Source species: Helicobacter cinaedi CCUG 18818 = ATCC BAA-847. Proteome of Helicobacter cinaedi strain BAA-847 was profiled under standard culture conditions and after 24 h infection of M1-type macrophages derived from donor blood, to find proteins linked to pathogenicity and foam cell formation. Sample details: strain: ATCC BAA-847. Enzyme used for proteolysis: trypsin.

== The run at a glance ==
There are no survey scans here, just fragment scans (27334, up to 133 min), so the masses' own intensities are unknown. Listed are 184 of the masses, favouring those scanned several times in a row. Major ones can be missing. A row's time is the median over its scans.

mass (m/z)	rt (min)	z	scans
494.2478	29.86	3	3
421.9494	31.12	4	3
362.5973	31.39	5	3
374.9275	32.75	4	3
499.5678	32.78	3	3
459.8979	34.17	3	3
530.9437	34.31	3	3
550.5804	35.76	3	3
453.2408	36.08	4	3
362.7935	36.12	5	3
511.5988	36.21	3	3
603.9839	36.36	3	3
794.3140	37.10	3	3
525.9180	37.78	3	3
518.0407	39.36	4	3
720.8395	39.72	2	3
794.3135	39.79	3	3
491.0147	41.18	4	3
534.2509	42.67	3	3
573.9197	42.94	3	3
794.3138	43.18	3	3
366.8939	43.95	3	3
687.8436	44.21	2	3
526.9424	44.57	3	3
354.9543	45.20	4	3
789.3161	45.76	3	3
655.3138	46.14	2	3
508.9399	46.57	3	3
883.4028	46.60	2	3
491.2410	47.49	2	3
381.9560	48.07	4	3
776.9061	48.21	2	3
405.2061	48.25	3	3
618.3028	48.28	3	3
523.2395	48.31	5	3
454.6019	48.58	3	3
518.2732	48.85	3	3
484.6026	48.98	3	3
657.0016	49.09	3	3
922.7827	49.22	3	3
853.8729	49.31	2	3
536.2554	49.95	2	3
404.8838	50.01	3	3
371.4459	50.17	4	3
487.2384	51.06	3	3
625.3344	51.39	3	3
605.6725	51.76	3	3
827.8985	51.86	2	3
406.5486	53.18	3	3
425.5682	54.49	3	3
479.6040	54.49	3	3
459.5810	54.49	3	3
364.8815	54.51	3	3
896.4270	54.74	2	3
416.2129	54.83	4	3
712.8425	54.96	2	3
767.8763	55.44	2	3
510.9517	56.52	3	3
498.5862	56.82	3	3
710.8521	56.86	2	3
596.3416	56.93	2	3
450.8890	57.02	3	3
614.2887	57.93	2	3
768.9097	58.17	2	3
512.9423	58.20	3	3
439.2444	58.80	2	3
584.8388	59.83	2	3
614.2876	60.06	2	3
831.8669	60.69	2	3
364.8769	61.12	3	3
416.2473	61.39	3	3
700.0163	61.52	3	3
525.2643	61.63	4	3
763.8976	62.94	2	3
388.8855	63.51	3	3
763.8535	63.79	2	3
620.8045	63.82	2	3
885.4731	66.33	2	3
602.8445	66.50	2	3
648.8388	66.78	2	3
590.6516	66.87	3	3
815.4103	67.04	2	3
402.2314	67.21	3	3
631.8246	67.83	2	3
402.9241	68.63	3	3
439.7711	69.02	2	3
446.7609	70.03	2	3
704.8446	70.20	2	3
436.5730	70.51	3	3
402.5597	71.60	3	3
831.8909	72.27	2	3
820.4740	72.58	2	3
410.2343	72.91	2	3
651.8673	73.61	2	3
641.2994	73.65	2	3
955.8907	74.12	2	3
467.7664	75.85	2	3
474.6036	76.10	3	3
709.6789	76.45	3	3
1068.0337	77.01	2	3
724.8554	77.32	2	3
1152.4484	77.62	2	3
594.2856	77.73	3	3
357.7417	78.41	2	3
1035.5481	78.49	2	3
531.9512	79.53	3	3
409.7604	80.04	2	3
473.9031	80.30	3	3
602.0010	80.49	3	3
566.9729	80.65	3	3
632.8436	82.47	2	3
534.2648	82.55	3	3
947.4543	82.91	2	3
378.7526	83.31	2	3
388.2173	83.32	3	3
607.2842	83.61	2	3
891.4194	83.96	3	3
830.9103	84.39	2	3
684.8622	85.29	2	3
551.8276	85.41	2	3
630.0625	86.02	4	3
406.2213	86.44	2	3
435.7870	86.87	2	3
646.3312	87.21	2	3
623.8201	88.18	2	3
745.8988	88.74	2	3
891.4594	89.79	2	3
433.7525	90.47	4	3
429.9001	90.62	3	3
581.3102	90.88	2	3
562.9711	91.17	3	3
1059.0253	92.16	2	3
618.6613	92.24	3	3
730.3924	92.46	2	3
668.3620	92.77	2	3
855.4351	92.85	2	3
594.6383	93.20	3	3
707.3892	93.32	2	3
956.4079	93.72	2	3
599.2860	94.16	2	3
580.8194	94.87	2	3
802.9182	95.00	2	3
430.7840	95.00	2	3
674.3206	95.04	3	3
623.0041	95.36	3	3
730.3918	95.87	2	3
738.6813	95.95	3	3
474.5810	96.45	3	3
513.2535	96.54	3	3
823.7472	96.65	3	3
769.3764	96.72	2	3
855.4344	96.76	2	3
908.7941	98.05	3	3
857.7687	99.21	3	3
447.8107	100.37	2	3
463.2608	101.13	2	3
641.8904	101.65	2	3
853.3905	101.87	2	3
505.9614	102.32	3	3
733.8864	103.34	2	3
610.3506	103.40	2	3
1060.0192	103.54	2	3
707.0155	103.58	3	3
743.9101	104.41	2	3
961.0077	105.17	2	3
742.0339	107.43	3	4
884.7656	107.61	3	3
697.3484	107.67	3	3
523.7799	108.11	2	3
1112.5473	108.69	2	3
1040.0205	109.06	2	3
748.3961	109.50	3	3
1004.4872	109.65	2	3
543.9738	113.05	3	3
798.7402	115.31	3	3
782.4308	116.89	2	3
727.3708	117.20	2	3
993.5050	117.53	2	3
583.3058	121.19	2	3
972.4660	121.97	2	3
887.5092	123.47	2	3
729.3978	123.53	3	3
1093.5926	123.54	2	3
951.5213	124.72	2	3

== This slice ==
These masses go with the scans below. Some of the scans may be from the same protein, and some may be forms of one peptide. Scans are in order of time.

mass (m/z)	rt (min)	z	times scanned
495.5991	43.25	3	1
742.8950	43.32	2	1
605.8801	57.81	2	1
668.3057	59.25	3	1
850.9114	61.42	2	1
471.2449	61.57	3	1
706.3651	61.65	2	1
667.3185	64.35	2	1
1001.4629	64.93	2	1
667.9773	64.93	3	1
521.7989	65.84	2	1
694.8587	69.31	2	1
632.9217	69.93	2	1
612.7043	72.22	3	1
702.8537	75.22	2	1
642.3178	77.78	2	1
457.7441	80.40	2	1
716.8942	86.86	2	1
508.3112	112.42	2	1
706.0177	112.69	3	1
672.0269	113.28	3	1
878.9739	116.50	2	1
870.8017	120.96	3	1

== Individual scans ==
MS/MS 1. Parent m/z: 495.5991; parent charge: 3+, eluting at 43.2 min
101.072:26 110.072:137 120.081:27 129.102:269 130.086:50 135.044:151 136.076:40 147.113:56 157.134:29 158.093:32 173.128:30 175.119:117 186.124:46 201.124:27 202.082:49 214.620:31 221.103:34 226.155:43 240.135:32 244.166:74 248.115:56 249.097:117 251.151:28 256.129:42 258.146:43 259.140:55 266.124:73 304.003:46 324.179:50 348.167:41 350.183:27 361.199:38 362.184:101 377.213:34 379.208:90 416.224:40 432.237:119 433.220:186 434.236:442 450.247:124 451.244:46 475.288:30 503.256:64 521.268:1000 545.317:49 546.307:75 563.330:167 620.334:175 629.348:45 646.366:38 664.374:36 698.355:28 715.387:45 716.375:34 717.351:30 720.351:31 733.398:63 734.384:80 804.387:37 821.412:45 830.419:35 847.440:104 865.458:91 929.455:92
Peak annotations: y1 = 175.119 | y3 = 377.213 | y4 = 434.236 | y5 = 521.268 | y6 = 620.334 | y7 = 734.384 | y8 = 821.412 | b2 = 266.124 | b3 = 379.208 | b4 = 450.247 | b5 = 563.330 | b6 = 664.374 | b8 = 865.458 | y1-NH3 = 158.093 | y2-NH3 = 259.140 | y4-H2O = 416.224 | y5-H2O = 503.256 | y7-H2O = 716.375 | y7-NH3 = 717.351 | y8-NH3 = 804.387 | b2-H2O = 248.115 | b2-NH3 = 249.097 | b3-H2O = 361.199 | b3-NH3 = 362.184 | b4-H2O = 432.237 | b4-NH3 = 433.220 | b5-H2O = 545.317 | b5-NH3 = 546.307 | b6-H2O = 646.366 | b6-NH3 2+ = 324.179 | b7-H2O = 733.398 | b8-H2O = 847.440 | a1 = 101.072 | internal SN = 202.082 | internal HL = 251.151 | immonium H = 110.072
Call: QHLAITSNVSGTTR
How sure: near certain, 99%
Competing matches: none
Protein: GTPase Der (engA, A0AAI8MN00)

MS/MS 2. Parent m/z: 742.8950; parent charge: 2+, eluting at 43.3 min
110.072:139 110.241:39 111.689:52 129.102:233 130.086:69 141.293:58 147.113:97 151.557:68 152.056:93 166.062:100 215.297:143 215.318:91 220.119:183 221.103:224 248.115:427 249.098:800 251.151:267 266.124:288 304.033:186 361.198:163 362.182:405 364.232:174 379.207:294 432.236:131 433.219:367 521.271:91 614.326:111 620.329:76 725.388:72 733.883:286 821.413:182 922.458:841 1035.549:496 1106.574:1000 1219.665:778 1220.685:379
Same neutral mass as scan 1, at another charge and at about the same time. The peaks in common include that scan's b2, b3, y5, y6 and y8.
Peak annotations: y5 = 521.271 | y6 = 620.329 | y8 = 821.413 | y9 = 922.458 | y10 = 1035.549 | y11 = 1106.574 | y12 = 1219.665 | b2 = 266.124 | b3 = 379.207 | b2-H2O = 248.115 | b2-NH3 = 249.098 | b3-H2O = 361.198 | b3-NH3 = 362.182 | b4-H2O = 432.236 | b4-NH3 = 433.219 | prec-H2O 2+ = 733.883 | internal HL = 251.151 | immonium H = 110.072
Call: QHLAITSNVSGTTR
How sure: near certain, 99%
Competing matches: none
Protein: GTPase Der (engA, A0AAI8MN00)

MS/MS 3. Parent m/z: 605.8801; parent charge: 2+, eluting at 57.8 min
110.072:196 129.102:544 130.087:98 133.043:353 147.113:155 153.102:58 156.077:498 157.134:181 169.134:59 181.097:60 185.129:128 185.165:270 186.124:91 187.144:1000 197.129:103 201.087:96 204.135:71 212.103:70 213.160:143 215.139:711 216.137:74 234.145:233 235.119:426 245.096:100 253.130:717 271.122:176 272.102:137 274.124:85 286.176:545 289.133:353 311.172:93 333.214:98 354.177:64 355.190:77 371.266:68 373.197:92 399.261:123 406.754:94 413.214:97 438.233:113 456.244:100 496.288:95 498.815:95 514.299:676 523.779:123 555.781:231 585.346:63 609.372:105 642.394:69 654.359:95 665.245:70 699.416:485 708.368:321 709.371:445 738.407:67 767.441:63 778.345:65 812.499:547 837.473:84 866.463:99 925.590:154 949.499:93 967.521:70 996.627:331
Peak annotations: y1 = 147.113 | y2 = 204.135 | y5 = 514.299 | y6 = 642.394 | y7 = 699.416 | y8 = 812.499 | y8 2+ = 406.754 | y9 = 925.590 | y10 = 996.627 | y10 2+ = 498.815 | b2 = 215.139 | b3 = 286.176 | b4 = 399.261 | y1-H2O = 129.102 | y1-NH3 = 130.087 | y2-H2O = 186.124 | b2-H2O = 197.129 | a2 = 187.144 | a4 = 371.266 | internal PNV = 311.172
Call: TIAILGKPNVGK
How sure: near certain, 99%
Competing matches: none
Protein: GTPase Der (engA, A0AAI8MN00)

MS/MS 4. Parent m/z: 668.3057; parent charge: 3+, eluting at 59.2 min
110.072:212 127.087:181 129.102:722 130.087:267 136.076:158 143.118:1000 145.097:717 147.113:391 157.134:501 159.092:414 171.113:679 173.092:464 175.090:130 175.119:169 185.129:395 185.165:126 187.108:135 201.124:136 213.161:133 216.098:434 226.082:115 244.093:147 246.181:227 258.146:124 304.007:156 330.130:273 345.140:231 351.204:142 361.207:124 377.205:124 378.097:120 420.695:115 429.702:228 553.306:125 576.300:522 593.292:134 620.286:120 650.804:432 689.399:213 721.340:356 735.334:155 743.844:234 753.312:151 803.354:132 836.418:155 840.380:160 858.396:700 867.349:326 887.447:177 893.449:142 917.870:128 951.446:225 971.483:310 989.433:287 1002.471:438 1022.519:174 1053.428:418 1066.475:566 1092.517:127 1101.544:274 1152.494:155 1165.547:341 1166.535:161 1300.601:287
Peak annotations: y1 = 147.113 | y3 = 377.205 | y5 = 620.286 | y6 = 721.340 | y7 = 858.396 | y7 2+ = 429.702 | y8 = 971.483 | y10 2+ = 593.292 | y11 = 1300.601 | y11 2+ = 650.804 | y12 2+ = 743.844 | b2 = 173.092 | y1-H2O = 129.102 | y1-NH3 = 130.087 | y2-H2O = 258.146 | y7-H2O = 840.380 | y7-H2O 2+ = 420.695 | y12-NH3 2+ = 735.334 | a2 = 145.097 | internal N(+0.98)DV = 330.130 | internal TNE = 345.140 | immonium H = 110.072 | immonium W = 159.092
Call: TATNEWN(+0.98)DVIHTNETEK
How sure: near certain, 99%
Competing matches: none
Protein: Na(+)/H(+) antiporter NhaA (nhaA, A0AAI8QFT5)

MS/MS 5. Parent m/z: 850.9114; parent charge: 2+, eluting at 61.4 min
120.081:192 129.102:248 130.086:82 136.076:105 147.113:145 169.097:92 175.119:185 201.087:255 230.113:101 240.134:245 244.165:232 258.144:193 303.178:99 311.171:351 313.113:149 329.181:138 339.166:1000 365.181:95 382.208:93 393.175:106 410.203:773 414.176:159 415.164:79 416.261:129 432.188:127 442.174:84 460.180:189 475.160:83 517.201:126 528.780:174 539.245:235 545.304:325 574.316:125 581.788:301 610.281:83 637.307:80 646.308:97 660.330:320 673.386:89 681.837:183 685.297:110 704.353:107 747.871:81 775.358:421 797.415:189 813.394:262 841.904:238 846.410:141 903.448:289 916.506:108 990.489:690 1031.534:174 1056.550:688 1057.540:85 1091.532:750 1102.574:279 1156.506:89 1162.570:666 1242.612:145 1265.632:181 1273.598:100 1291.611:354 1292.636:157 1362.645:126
Peak annotations: y1 = 175.119 | y2 = 303.178 | y3 = 416.261 | y4 = 545.304 | y5 = 660.330 | y6 = 775.358 | y7 = 903.448 | y8 = 990.489 | y9 = 1091.532 | y10 = 1162.570 | y10 2+ = 581.788 | y11 = 1291.611 | y11 2+ = 646.308 | y12 = 1362.645 | b3 = 339.166 | b4 = 410.203 | b5 = 539.245 | b6 = 610.281 | b11 = 1156.506 | y11-H2O = 1273.598 | y11-H2O 2+ = 637.307 | b4-NH3 = 393.175 | a3 = 311.171 | a4 = 382.208 | prec-H2O 2+ = 841.904 | internal AE = 201.087
Call: (-17.03)-QNLAEATSKDDEIQR
How sure: near certain, 99%
Competing matches: none
Protein: Na(+)/H(+) antiporter NhaA (nhaA, A0AAI8QFT5)

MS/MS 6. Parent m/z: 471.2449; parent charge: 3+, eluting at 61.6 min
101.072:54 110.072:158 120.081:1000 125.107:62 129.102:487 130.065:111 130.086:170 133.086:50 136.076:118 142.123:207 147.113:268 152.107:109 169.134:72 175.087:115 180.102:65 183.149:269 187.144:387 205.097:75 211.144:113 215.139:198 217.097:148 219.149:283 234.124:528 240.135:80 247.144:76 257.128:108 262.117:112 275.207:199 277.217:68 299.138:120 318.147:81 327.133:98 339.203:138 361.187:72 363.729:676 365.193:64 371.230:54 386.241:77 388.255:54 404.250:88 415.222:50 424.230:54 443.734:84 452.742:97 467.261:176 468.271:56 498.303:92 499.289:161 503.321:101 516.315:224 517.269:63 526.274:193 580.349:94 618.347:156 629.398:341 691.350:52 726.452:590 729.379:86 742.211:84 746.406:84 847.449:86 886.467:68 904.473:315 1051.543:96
Peak annotations: y1 = 147.113 | y2 = 275.207 | y3 = 404.250 | y4 = 503.321 | y5 = 618.347 | y6 = 746.406 | y7 = 847.449 | y7 2+ = 424.230 | y8 = 904.473 | y8 2+ = 452.742 | y9 = 1051.543 | y9 2+ = 526.274 | b2 = 262.117 | b3 = 361.187 | y1-H2O = 129.102 | y1-NH3 = 130.086 | y3-H2O = 386.241 | y6-NH3 = 729.379 | y6-NH3 2+ = 365.193 | y7-H2O 2+ = 415.222 | y8-H2O = 886.467 | y8-H2O 2+ = 443.734 | y9-H2O 2+ = 517.269 | a2 = 234.124 | immonium Q = 101.072 | immonium F = 120.081
Call: NFVFGTQDVEKK
How sure: near certain, 99%
Competing matches: none
Protein: Na(+)/H(+) antiporter NhaA (nhaA, A0AAI8QFT5)
Likely co-fragmented peptide: LTPLQQLK [z=2] - b2 = 215.139 | y3 = 388.255 | y4 = 516.315 | y5 = 629.398 | y6 = 726.452

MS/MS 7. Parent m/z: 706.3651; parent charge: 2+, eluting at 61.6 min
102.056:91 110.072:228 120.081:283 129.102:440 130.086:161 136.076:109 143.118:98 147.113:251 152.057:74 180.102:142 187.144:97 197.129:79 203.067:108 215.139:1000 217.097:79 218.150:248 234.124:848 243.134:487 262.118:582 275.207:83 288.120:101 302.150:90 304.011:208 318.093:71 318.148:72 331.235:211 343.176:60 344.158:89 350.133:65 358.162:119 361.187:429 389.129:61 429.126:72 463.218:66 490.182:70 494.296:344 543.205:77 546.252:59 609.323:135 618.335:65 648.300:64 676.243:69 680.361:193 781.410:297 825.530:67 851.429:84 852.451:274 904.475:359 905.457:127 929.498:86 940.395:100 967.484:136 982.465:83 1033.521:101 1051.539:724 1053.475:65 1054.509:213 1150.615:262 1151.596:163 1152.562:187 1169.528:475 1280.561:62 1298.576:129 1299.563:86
Same neutral mass as scan 6, in a different charge state and at about the same time. The peaks in common include that scan's b2, b3, y1, y2, y5, y8 and y9.
Peak annotations: y1 = 147.113 | y2 = 275.207 | y5 = 618.335 | y8 = 904.475 | y9 = 1051.539 | y10 = 1150.615 | b2 = 262.118 | b3 = 361.187 | y1-H2O = 129.102 | y1-NH3 = 130.086 | y9-H2O = 1033.521 | b3-H2O = 343.176 | b3-NH3 = 344.158 | a2 = 234.124 | immonium E = 102.056 | immonium F = 120.081
Call: NFVFGTQDVEKK
How sure: near certain, 99%
Competing matches: none
Protein: Na(+)/H(+) antiporter NhaA (nhaA, A0AAI8QFT5)
Likely co-fragmented peptide: IEDSDATADYLAK [z=2] - y2 = 218.150 | b2 = 243.134 | y3 = 331.235 | b3 = 358.162 | y4 = 494.296 | y5 = 609.323 | y6 = 680.361 | y7 = 781.410 | y8 = 852.451 | y10 = 1054.509 | y11 = 1169.528 | y12 = 1298.576

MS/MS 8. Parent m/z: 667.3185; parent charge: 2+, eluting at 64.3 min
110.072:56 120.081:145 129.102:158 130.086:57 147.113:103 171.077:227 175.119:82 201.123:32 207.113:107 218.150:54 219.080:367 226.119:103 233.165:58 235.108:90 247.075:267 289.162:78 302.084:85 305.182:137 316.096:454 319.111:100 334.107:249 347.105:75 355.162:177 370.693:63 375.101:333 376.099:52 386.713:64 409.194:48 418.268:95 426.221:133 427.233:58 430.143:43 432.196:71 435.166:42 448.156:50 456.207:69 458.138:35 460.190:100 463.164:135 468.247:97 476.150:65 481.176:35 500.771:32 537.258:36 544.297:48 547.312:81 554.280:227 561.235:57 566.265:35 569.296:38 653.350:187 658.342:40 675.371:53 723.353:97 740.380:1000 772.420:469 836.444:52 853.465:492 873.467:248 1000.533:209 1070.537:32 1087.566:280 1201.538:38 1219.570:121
Peak annotations: y1 = 175.119 | y2 = 289.162 | y3 = 426.221 | y4 = 554.280 | y5 = 653.350 | y6 = 740.380 | y6 2+ = 370.693 | y7 = 853.465 | y7 2+ = 427.233 | y8 = 1000.533 | y8 2+ = 500.771 | y9 = 1087.566 | b2 = 247.075 | b3 = 334.107 | b4 = 481.176 | y3-NH3 = 409.194 | y4-NH3 = 537.258 | y6-NH3 = 723.353 | y7-NH3 = 836.444 | y9-NH3 = 1070.537 | b3-H2O = 316.096 | b4-H2O = 463.164 | a2 = 219.080 | internal IS = 201.123 | internal SF-CO = 207.113 | internal SF = 235.108 | immonium H = 110.072 | immonium F = 120.081
Call: DMSFISVQHNR
How sure: near certain, 99%
Competing matches: none
Protein: GTPase Der (engA, A0AAI8MN00)

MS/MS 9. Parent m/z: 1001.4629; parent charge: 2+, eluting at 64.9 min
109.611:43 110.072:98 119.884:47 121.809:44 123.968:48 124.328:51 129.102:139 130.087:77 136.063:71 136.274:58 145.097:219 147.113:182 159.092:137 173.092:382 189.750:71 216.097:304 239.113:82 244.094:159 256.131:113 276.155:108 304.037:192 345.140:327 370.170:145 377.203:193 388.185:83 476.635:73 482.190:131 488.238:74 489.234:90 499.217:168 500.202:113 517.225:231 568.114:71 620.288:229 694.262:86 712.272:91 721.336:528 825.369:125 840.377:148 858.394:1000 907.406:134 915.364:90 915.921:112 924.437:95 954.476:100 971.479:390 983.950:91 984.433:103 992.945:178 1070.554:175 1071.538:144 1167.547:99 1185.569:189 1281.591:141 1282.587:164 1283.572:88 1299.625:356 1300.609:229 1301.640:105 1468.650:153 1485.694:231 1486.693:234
Relative to scan 4, this peptide measures about 0.98 Da lighter. Shared peaks include that scan's b2, y1, y3, y5, y6, y7 and y8. Shifted by that mass: scan 4's y11 to 1299.625.
Peak annotations: y1 = 147.113 | y2 = 276.155 | y3 = 377.203 | y5 = 620.288 | y6 = 721.336 | y7 = 858.394 | y8 = 971.479 | y9 = 1070.554 | y10 = 1185.569 | y11 = 1299.625 | y12 = 1485.694 | b2 = 173.092 | b4 = 388.185 | b5 = 517.225 | b11 = 1281.591 | y1-H2O = 129.102 | y1-NH3 = 130.087 | y4-H2O = 488.238 | y7-H2O = 840.377 | y11-NH3 = 1282.587 | b3-H2O = 256.131 | b4-H2O = 370.170 | b5-H2O = 499.217 | b5-NH3 = 500.202 | a2 = 145.097 | prec-NH3 2+ = 992.945 | internal TN = 216.097 | internal HT = 239.113 | internal NE = 244.094 | internal TNE = 345.140 | immonium H = 110.072 | immonium W = 159.092 | y12 M+1 = 1486.693
Call: TATNEWNDVIHTNETEK
How sure: near certain, 99%
Competing matches: none
Protein: Na(+)/H(+) antiporter NhaA (nhaA, A0AAI8QFT5)

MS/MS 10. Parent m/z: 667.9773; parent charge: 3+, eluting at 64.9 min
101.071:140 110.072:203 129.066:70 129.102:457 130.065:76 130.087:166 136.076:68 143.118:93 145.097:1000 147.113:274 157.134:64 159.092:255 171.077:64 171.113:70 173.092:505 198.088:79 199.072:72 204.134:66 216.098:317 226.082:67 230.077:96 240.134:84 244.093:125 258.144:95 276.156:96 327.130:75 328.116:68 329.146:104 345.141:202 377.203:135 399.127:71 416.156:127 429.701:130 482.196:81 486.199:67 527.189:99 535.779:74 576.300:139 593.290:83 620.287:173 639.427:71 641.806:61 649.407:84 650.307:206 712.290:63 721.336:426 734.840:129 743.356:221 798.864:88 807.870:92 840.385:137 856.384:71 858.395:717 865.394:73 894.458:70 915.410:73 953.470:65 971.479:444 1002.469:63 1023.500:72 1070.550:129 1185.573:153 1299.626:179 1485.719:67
The same neutral mass as scan 9, at another charge and at about the same time. Recurring here: that scan's y3, y5, y6, y7, y8, y9, y10 and y11.
Peak annotations: y1 = 147.113 | y2 = 276.156 | y3 = 377.203 | y5 = 620.287 | y6 = 721.336 | y7 = 858.395 | y7 2+ = 429.701 | y8 = 971.479 | y9 = 1070.550 | y9 2+ = 535.779 | y10 = 1185.573 | y10 2+ = 593.290 | y11 = 1299.626 | y11 2+ = 650.307 | y12 2+ = 743.356 | y13 2+ = 807.870 | y15 2+ = 915.410 | b2 = 173.092 | y1-H2O = 129.102 | y1-NH3 = 130.087 | y2-H2O = 258.144 | y7-H2O = 840.385 | y8-H2O = 953.470 | y11-NH3 2+ = 641.806 | y12-NH3 2+ = 734.840 | y13-H2O 2+ = 798.864 | y14-NH3 2+ = 856.384 | a2 = 145.097 | internal TN-H2O = 198.088 | internal TN = 216.098 | internal NE-H2O = 226.082 | internal ND = 230.077 | internal NE = 244.093 | internal TNE-H2O = 327.130 | internal NDV = 329.146 | internal TNE = 345.141 | internal WND = 416.156 | internal HTNE = 482.196 | immonium H = 110.072 | immonium W = 159.092
Call: TATNEWNDVIHTNETEK
How sure: near certain, 99%
Competing matches: none
Protein: Na(+)/H(+) antiporter NhaA (nhaA, A0AAI8QFT5)

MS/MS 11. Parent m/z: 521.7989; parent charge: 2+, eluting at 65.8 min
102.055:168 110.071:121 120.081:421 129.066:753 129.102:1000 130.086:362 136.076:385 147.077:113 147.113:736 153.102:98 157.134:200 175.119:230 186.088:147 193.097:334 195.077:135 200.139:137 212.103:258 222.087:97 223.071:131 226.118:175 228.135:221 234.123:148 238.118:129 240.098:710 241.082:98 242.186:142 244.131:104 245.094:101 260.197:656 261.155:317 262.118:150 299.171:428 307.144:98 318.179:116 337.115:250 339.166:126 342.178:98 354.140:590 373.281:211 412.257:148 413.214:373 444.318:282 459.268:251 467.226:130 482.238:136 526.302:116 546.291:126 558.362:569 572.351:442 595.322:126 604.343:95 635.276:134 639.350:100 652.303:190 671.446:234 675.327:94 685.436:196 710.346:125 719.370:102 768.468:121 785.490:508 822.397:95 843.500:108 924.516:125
Peak annotations: y1 = 147.113 | y2 = 260.197 | y3 = 373.281 | y4 = 444.318 | y5 = 558.362 | y6 = 671.446 | y7 = 785.490 | y1-H2O = 129.102 | y1-NH3 = 130.086 | y2-H2O = 242.186 | y7-NH3 = 768.468 | b2-H2O = 240.098 | b2-NH3 = 241.082 | b3-H2O = 354.140 | b4-H2O = 467.226 | b6-H2O = 652.303 | a1 = 102.055 | internal LNA = 299.171 | internal NLN = 342.178 | internal LNAI = 412.257 | internal NLNA = 413.214
Call: EQNLNAILK
How sure: near certain, 99%
Competing matches: none
Protein: GTPase Der (engA, A0AAI8MN00)
Likely co-fragmented peptide: GYFEIDGNK [z=2] - y2 = 261.155 | y3 = 318.179 | y5 = 546.291 | y6 = 675.327 | y7 = 822.397

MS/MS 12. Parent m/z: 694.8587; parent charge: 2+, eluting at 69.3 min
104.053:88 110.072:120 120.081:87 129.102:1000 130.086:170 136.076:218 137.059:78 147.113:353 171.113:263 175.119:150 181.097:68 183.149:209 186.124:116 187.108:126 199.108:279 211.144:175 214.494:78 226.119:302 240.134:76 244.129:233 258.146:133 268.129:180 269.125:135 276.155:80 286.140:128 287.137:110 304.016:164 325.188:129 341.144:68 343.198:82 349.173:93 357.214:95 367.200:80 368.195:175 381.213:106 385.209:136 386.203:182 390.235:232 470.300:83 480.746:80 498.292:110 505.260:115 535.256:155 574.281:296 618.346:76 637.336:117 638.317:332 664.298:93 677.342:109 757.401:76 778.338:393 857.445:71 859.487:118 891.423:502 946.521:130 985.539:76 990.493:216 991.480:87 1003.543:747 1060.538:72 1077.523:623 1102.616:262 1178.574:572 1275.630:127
Peak annotations: y1 = 147.113 | y2 = 276.155 | y4 = 535.256 | y5 = 664.298 | y6 = 778.338 | y7 = 891.423 | y8 = 990.493 | y9 = 1077.523 | y10 = 1178.574 | y11 = 1275.630 | y11 2+ = 638.317 | b2 = 211.144 | b5 = 498.292 | y1-H2O = 129.102 | y1-NH3 = 130.086 | y2-H2O = 258.146 | y3-H2O = 357.214 | b4-H2O = 381.213 | a2 = 183.149 | a5 = 470.300 | internal PTS-H2O = 268.129 | internal PTS = 286.140 | internal PTSV = 385.209
Call: IPTSVLNEC(+57.02)VEK
How sure: near certain, 99%
Competing matches: none
Protein: GTPase Der (engA, A0AAI8MN00)

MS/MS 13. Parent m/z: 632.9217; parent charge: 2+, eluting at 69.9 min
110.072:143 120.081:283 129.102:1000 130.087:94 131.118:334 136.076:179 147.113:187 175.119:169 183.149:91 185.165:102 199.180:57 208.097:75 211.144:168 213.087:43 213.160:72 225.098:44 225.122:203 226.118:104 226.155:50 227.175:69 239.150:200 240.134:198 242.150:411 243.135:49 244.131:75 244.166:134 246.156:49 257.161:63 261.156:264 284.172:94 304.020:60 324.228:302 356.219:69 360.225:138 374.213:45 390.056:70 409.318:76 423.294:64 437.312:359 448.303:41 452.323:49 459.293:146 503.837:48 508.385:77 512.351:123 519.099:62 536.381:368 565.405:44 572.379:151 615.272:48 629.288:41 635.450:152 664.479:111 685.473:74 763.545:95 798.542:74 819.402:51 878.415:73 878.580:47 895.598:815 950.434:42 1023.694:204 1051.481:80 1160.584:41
Peak annotations: y1 = 147.113 | y2 = 261.156 | y3 = 360.225 | y4 = 459.293 | y5 = 572.379 | y7 = 798.542 | y8 = 895.598 | y8 2+ = 448.303 | y9 = 1023.694 | y9 2+ = 512.351 | b2 = 242.150 | y1-H2O = 129.102 | y1-NH3 = 130.087 | y2-NH3 = 244.131 | y8-NH3 = 878.580 | y9-NH3 2+ = 503.837 | b2-NH3 = 225.122 | internal PLI = 324.228 | internal PLIL = 437.312 | internal KPLI = 452.323 | internal PLILV = 536.381 | internal PLILVV = 635.450
Call: LQKPLILVVNK
How sure: near certain, 99%
Competing matches: none
Protein: GTPase Der (engA, A0AAI8MN00)

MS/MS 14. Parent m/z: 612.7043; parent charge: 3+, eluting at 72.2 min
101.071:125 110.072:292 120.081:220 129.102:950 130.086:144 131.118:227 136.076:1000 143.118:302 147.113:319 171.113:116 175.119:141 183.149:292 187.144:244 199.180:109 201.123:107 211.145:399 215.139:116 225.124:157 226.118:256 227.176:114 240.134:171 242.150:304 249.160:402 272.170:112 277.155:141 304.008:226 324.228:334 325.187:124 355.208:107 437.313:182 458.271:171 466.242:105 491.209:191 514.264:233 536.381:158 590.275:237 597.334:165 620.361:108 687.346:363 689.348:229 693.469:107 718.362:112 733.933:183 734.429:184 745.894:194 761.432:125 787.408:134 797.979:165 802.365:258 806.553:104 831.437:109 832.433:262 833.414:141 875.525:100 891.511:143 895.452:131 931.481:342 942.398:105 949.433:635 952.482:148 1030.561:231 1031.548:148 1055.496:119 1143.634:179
Against scan 13, this peptide measures about 571.26 Da heavier. Recurring here: scan 13's b2 and y1. Moved by the same mass, divided by the ion's charge: scan 13's y3 to 931.481 (y8 here), y4 to 1030.561 (y9 here), y5 to 1143.634 (y10 here), y8 2+ to 733.933 (y13 2+ here), y9 2+ to 797.979 (y14 2+ here).
Peak annotations: y1 = 147.113 | y4 = 491.209 | y5 = 590.275 | y6 = 718.362 | y8 = 931.481 | y8 2+ = 466.242 | y9 = 1030.561 | y10 = 1143.634 | y13 2+ = 733.933 | y14 2+ = 797.979 | b2 = 242.150 | b6 = 693.469 | b7 = 806.553 | y1-H2O = 129.102 | y1-NH3 = 130.086 | y11-NH3 2+ = 620.361 | b2-NH3 = 225.124 | internal PLI = 324.228 | internal PLIL = 437.313 | internal PLILV = 536.381 | immonium Q = 101.071 | y13 2+ M+1 = 734.429
Call: LQKPLILVVNKVDNDK
How sure: near certain, 99%
Competing matches: none
Protein: GTPase Der (engA, A0AAI8MN00)

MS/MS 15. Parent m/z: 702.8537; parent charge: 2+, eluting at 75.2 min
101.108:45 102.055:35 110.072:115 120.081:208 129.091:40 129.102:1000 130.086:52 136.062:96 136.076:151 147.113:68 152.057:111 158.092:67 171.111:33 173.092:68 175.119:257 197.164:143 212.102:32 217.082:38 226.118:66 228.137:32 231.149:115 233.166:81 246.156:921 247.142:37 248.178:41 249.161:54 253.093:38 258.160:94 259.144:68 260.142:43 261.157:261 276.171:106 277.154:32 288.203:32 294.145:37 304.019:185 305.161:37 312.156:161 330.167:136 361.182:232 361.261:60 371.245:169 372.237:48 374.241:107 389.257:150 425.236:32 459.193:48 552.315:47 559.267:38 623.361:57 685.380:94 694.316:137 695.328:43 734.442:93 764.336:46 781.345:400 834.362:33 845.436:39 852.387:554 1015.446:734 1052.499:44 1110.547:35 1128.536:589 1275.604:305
Peak annotations: none
Call: unknown

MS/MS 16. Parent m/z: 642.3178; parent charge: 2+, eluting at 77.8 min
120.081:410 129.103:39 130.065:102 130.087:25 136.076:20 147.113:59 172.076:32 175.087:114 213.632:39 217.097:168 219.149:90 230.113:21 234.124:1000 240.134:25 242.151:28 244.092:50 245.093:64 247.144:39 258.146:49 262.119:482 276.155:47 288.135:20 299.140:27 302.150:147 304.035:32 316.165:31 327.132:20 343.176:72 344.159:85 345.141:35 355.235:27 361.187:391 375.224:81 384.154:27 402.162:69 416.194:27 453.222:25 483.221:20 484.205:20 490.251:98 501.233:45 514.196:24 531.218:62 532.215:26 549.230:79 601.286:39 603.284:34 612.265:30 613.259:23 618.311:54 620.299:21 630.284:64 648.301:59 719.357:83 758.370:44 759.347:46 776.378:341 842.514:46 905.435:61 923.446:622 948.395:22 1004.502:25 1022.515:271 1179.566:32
Compared with scan 6, this peptide measures about 128.09 Da lighter. The peaks in common include that scan's b2, b3 and y1. Shifted by that mass: scan 6's y3 to 276.155 (y2 here), y4 to 375.224 (y3 here), y5 to 490.251 (y4 here), y6 to 618.311 (y5 here), y7 to 719.357 (y6 here).
Peak annotations: y1 = 147.113 | y2 = 276.155 | y3 = 375.224 | y4 = 490.251 | y5 = 618.311 | y6 = 719.357 | y7 = 776.378 | y8 = 923.446 | y9 = 1022.515 | b2 = 262.119 | b3 = 361.187 | y1-H2O = 129.103 | y1-NH3 = 130.087 | y2-H2O = 258.146 | y5-NH3 = 601.286 | y7-H2O = 758.370 | y7-NH3 = 759.347 | y8-H2O = 905.435 | y8-H2O 2+ = 453.222 | y9-H2O = 1004.502 | b2-NH3 = 245.093 | b3-H2O = 343.176 | b3-NH3 = 344.159 | a2 = 234.124 | internal FV-CO = 219.149 | internal TQ = 230.113 | internal QD = 244.092 | internal FV = 247.144 | internal TQD-H2O = 327.132 | internal TQD = 345.141 | internal GTQD = 402.162 | immonium F = 120.081
Call: NFVFGTQDVEK
How sure: near certain, 99%
Competing matches: none
Protein: Na(+)/H(+) antiporter NhaA (nhaA, A0AAI8QFT5)

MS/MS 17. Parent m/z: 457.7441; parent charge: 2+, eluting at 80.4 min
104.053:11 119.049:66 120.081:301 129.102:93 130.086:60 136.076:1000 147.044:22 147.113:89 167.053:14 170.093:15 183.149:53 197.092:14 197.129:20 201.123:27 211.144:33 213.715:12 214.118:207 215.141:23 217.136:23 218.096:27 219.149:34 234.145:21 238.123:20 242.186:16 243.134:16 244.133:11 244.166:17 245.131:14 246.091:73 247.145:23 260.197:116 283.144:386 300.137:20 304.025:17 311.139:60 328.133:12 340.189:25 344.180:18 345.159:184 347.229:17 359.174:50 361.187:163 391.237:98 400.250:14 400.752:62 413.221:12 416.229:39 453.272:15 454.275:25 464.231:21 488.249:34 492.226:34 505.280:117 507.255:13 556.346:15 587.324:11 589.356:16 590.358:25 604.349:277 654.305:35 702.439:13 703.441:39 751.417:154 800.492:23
Peak annotations: y1 = 147.113 | y2 = 260.197 | y3 = 391.237 | y4 = 505.280 | y5 = 604.349 | y6 = 751.417 | b2 = 311.139 | y1-H2O = 129.102 | y1-NH3 = 130.086 | y2-H2O = 242.186 | y4-NH3 = 488.249 | y5-NH3 = 587.324 | a2 = 283.144 | internal VN = 214.118 | internal ML-CO = 217.136 | internal NM-CO = 218.096 | internal FV-CO = 219.149 | internal ML = 245.131 | internal NM = 246.091 | internal FV = 247.145 | internal VNM = 345.159 | internal NML = 359.174 | internal FVN = 361.187 | internal FVNM = 492.226 | immonium M = 104.053 | immonium F = 120.081 | immonium Y = 136.076
Call: YFVNMLK
How sure: near certain, 99%
Competing matches: none
Protein: Na(+)/H(+) antiporter NhaA (nhaA, A0AAI8QFT5)
Likely co-fragmented peptide: IPLEIISK [z=2] - b2 = 211.144 | y2 = 234.145 | y3 = 347.229 | b4 = 453.272 | y5 = 589.356 | y6 = 702.439

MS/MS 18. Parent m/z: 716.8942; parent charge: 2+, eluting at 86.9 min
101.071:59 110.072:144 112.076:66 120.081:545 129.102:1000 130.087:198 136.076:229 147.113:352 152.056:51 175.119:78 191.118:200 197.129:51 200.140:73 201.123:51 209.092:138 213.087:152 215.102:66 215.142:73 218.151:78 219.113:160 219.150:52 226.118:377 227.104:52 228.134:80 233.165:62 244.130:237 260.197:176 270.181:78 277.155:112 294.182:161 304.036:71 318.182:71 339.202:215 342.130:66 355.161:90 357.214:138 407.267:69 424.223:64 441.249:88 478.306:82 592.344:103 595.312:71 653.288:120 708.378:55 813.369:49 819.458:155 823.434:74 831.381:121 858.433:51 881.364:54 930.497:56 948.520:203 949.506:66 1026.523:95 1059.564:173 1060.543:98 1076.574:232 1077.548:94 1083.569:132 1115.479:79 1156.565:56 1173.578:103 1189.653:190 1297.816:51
Peak annotations: y1 = 147.113 | y2 = 260.197 | y3 = 407.267 | y4 = 478.306 | y5 = 592.344 | y8 = 948.520 | y9 = 1076.574 | y10 = 1189.653 | b2 = 244.130 | b3 = 357.214 | b9 = 1026.523 | b10 = 1173.578 | y1-H2O = 129.102 | y1-NH3 = 130.087 | y8-H2O = 930.497 | y9-NH3 = 1059.564 | b2-H2O = 226.118 | b2-NH3 = 227.104 | b3-H2O = 339.202 | b7-H2O = 823.434 | b10-NH3 = 1156.565 | prec-NH3 2+ = 708.378 | internal AF-CO = 191.118 | internal NL-CO = 200.140 | internal AF = 219.113 | internal NL = 228.134 | immonium Q = 101.071 | immonium F = 120.081
Call: DKLQENLNAFIK
How sure: near certain, 99%
Competing matches: none
Protein: Na(+)/H(+) antiporter NhaA (nhaA, A0AAI8QFT5)

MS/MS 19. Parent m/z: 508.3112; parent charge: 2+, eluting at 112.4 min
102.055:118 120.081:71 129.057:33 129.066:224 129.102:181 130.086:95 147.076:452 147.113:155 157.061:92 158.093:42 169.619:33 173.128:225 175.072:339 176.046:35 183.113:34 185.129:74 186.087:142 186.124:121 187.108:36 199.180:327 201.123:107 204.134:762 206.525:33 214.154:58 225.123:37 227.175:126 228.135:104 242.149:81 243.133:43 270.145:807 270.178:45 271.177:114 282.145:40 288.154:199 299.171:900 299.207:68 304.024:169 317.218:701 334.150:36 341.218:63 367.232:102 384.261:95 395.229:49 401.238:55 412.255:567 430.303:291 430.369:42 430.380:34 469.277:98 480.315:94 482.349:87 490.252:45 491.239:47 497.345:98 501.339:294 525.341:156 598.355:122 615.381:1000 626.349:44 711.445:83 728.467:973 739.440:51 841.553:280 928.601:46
Peak annotations: y1 = 147.113 | y2 = 204.134 | y3 = 317.218 | y4 = 430.303 | y5 = 501.339 | y6 = 615.381 | y7 = 728.467 | y8 = 841.553 | b2 = 175.072 | b3 = 288.154 | b4 = 401.238 | y1-H2O = 129.102 | y1-NH3 = 130.086 | y2-H2O = 186.124 | y2-NH3 = 187.108 | y3-H2O = 299.207 | y6-NH3 = 598.355 | y7-NH3 = 711.445 | b2-H2O = 157.061 | b3-H2O = 270.145 | a2 = 147.076 | internal NA-CO = 158.093 | internal SL-CO = 173.128 | internal SL-H2O = 183.113 | internal AL = 185.129 | internal NA = 186.087 | internal LL-CO = 199.180 | internal SL = 201.123 | internal LL = 227.175 | internal LN = 228.135 | internal LNA = 299.171 | internal LLN = 341.218 | internal LLNA = 412.255
Call: SSLLNALLGK
How sure: near certain, 99%
Competing matches: none
Protein: GTPase Der (engA, A0AAI8MN00)

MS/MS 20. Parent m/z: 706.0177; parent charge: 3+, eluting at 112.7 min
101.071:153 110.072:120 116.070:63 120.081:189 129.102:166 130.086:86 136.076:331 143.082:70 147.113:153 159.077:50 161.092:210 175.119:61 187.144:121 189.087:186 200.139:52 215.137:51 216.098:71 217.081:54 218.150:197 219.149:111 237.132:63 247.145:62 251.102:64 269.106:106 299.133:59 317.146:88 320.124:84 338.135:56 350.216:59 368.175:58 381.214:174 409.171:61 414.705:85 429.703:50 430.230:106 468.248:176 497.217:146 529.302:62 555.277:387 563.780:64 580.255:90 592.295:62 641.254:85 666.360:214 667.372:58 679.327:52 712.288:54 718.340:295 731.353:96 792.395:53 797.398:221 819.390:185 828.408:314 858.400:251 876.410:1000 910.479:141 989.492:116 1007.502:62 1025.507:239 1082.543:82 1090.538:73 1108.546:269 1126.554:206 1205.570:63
Peak annotations: y1 = 147.113 | y2 = 218.150 | y3 = 381.214 | y4 = 468.248 | y5 = 555.277 | y6 = 718.340 | y7 = 819.390 | y8 = 876.410 | y9 = 989.492 | y10 = 1090.538 | y11 = 1205.570 | y18 2+ = 1007.502 | b2 = 189.087 | b3 = 317.146 | b4 = 430.230 | b5 = 529.302 | b6 = 666.360 | b7 = 797.398 | b8 = 910.479 | b9 = 1025.507 | b10 = 1126.554 | b10 2+ = 563.780 | y1-H2O = 129.102 | y1-NH3 = 130.086 | y2-H2O = 200.139 | y8-H2O = 858.400 | y8-H2O 2+ = 429.703 | b3-H2O = 299.133 | b10-H2O = 1108.546 | a2 = 161.092 | internal GT = 159.077 | internal TI-CO = 187.144 | internal TI = 215.137 | internal SQ = 216.098 | internal DT = 217.081 | internal YS = 251.102 | internal HM = 269.106 | internal YSS-H2O = 320.124 | internal YSS = 338.135 | internal LVH = 350.216 | internal VHM = 368.175 | internal GTYS = 409.171 | internal HMLD = 497.217 | immonium Q = 101.071 | immonium H = 110.072 | immonium Y = 136.076
Call: TSQLVHMLDTIGTYSSYAK at M+1
How sure: near certain, 99%
Competing matches: none
Protein: Na(+)/H(+) antiporter NhaA (nhaA, A0AAI8QFT5)

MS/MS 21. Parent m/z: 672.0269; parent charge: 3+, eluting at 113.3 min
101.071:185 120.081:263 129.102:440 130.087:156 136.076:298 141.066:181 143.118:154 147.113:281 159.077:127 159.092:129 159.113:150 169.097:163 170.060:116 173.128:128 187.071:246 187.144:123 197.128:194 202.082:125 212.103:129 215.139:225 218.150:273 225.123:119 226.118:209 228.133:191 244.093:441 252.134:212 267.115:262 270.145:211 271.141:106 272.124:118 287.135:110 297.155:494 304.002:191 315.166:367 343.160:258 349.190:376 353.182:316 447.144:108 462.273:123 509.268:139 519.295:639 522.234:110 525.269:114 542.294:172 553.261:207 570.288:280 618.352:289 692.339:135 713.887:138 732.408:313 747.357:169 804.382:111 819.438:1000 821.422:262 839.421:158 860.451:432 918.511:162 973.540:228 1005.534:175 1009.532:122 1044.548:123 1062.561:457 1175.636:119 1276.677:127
Peak annotations: none
Call: not identified

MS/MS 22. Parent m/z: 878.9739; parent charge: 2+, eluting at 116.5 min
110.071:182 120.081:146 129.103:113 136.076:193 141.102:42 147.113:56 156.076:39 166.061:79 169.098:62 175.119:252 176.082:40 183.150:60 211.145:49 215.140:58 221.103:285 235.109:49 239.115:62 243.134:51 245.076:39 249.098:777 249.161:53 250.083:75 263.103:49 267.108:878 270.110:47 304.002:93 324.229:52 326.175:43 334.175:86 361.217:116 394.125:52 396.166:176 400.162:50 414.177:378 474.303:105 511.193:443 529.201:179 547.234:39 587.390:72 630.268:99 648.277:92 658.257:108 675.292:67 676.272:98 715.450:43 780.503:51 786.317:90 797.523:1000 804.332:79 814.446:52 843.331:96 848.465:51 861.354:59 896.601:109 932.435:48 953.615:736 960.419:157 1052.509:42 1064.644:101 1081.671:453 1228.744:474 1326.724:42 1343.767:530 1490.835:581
Peak annotations: y1 = 175.119 | y3 = 361.217 | y4 = 474.303 | y5 = 587.390 | y7 = 797.523 | y8 = 896.601 | y9 = 953.615 | y10 = 1081.671 | y11 = 1228.744 | y12 = 1343.767 | y13 = 1490.835 | y14 2+ = 814.446 | b2 = 267.108 | b3 = 414.177 | b4 = 529.201 | b5 = 676.272 | b6 = 804.332 | b7 = 861.354 | b8 = 960.419 | y7-NH3 = 780.503 | y10-NH3 = 1064.644 | b2-H2O = 249.098 | b3-H2O = 396.166 | b4-H2O = 511.193 | b5-H2O = 658.257 | b6-H2O = 786.317 | a2 = 239.115 | a5 = 648.277 | internal PL-CO = 183.150 | internal PL = 211.145 | internal FD-CO = 235.109 | internal FD = 263.103 | internal PLL = 324.229 | internal HFD = 400.162 | immonium H = 110.071 | immonium F = 120.081
Call: EHFDFQGVPLLLSVR
How sure: near certain, 99%
Competing matches: none
Protein: GTPase Der (engA, A0AAI8MN00)

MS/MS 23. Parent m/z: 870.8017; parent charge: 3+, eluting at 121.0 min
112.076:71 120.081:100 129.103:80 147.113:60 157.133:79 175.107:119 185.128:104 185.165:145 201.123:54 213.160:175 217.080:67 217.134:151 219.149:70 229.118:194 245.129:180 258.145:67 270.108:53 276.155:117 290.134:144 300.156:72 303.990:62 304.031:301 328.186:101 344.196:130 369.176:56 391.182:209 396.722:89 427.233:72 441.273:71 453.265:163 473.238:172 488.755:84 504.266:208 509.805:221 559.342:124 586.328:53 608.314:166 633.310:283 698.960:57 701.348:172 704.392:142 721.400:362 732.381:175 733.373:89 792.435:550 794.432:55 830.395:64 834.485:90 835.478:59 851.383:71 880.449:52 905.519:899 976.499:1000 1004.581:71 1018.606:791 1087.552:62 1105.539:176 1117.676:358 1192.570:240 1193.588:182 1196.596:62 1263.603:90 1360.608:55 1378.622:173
Peak annotations: y1 = 147.113 | y2 = 276.155 | y3 = 391.182 | y4 = 504.266 | y5 = 633.310 | y6 = 732.381 | y8 = 976.499 | y8 2+ = 488.755 | y9 = 1105.539 | y10 = 1192.570 | y11 = 1263.603 | y12 = 1378.622 | b2 = 185.128 | b6 = 608.314 | b7 = 721.400 | b8 = 792.435 | b8 2+ = 396.722 | b9 = 905.519 | b9 2+ = 453.265 | b10 = 1018.606 | b10 2+ = 509.805 | b11 = 1117.676 | b11 2+ = 559.342 | y1-H2O = 129.103 | y2-H2O = 258.145 | a2 = 157.133 | internal LV-CO = 185.165 | internal LD-CO = 201.123 | internal LV = 213.160 | internal SE = 217.080 | internal PF-CO = 217.134 | internal LD = 229.118 | internal PF = 245.129 | internal LDA = 300.156 | internal VLD = 328.186 | internal PFV = 344.196 | internal LVLD = 441.273 | internal EPFV = 473.238 | internal PFVELD = 701.348 | immonium F = 120.081
Call: ALAQSHIAILVLDASEPFVELDEK at M+2
How sure: near certain, 99%
Competing matches: none
Protein: GTPase Der (engA, A0AAI8MN00)

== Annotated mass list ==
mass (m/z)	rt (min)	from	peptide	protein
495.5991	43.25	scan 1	QHLAITSNVSGTTR	engA
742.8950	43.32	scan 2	QHLAITSNVSGTTR	engA
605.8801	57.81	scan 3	TIAILGKPNVGK	engA
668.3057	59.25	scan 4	TATNEWN(+0.98)DVIHTNETEK	nhaA
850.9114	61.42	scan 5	(-17.03)-QNLAEATSKDDEIQR	nhaA
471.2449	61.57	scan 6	NFVFGTQDVEKK	nhaA
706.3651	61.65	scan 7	NFVFGTQDVEKK	nhaA
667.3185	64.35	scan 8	DMSFISVQHNR	engA
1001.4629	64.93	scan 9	TATNEWNDVIHTNETEK	nhaA
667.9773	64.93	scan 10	TATNEWNDVIHTNETEK	nhaA
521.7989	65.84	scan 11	EQNLNAILK	engA
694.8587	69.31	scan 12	IPTSVLNEC(+57.02)VEK	engA
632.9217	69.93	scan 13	LQKPLILVVNK	engA
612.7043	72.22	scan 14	LQKPLILVVNKVDNDK	engA
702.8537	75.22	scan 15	unassigned	-
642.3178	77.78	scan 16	NFVFGTQDVEK	nhaA
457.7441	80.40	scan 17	YFVNMLK	nhaA
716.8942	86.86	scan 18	DKLQENLNAFIK	nhaA
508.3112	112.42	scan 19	SSLLNALLGK	engA
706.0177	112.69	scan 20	TSQLVHMLDTIGTYSSYAK at M+1	nhaA
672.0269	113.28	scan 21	unassigned	-
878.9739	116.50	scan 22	EHFDFQGVPLLLSVR	engA
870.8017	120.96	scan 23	ALAQSHIAILVLDASEPFVELDEK at M+2	engA

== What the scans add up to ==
- Scans 1, 2, 3, 8, 11, 12, 13, 14, 19, 22 and 23: 10 peptides of GTPase Der (engA, A0AAI8MN00). These scans cover residues 3-14, 24-37, 107-122, 137-147, 165-173, 220-229, 284-307, 381-392 and 446-460 of its 527 residues.
- Scans 4, 5, 6, 7, 9, 10, 16, 17, 18 and 20: 7 peptides of Na(+)/H(+) antiporter NhaA (nhaA, A0AAI8QFT5). These scans cover residues 14-25, 261-267, 274-290, 303-314, 320-338 and 479-493 of its 501 residues.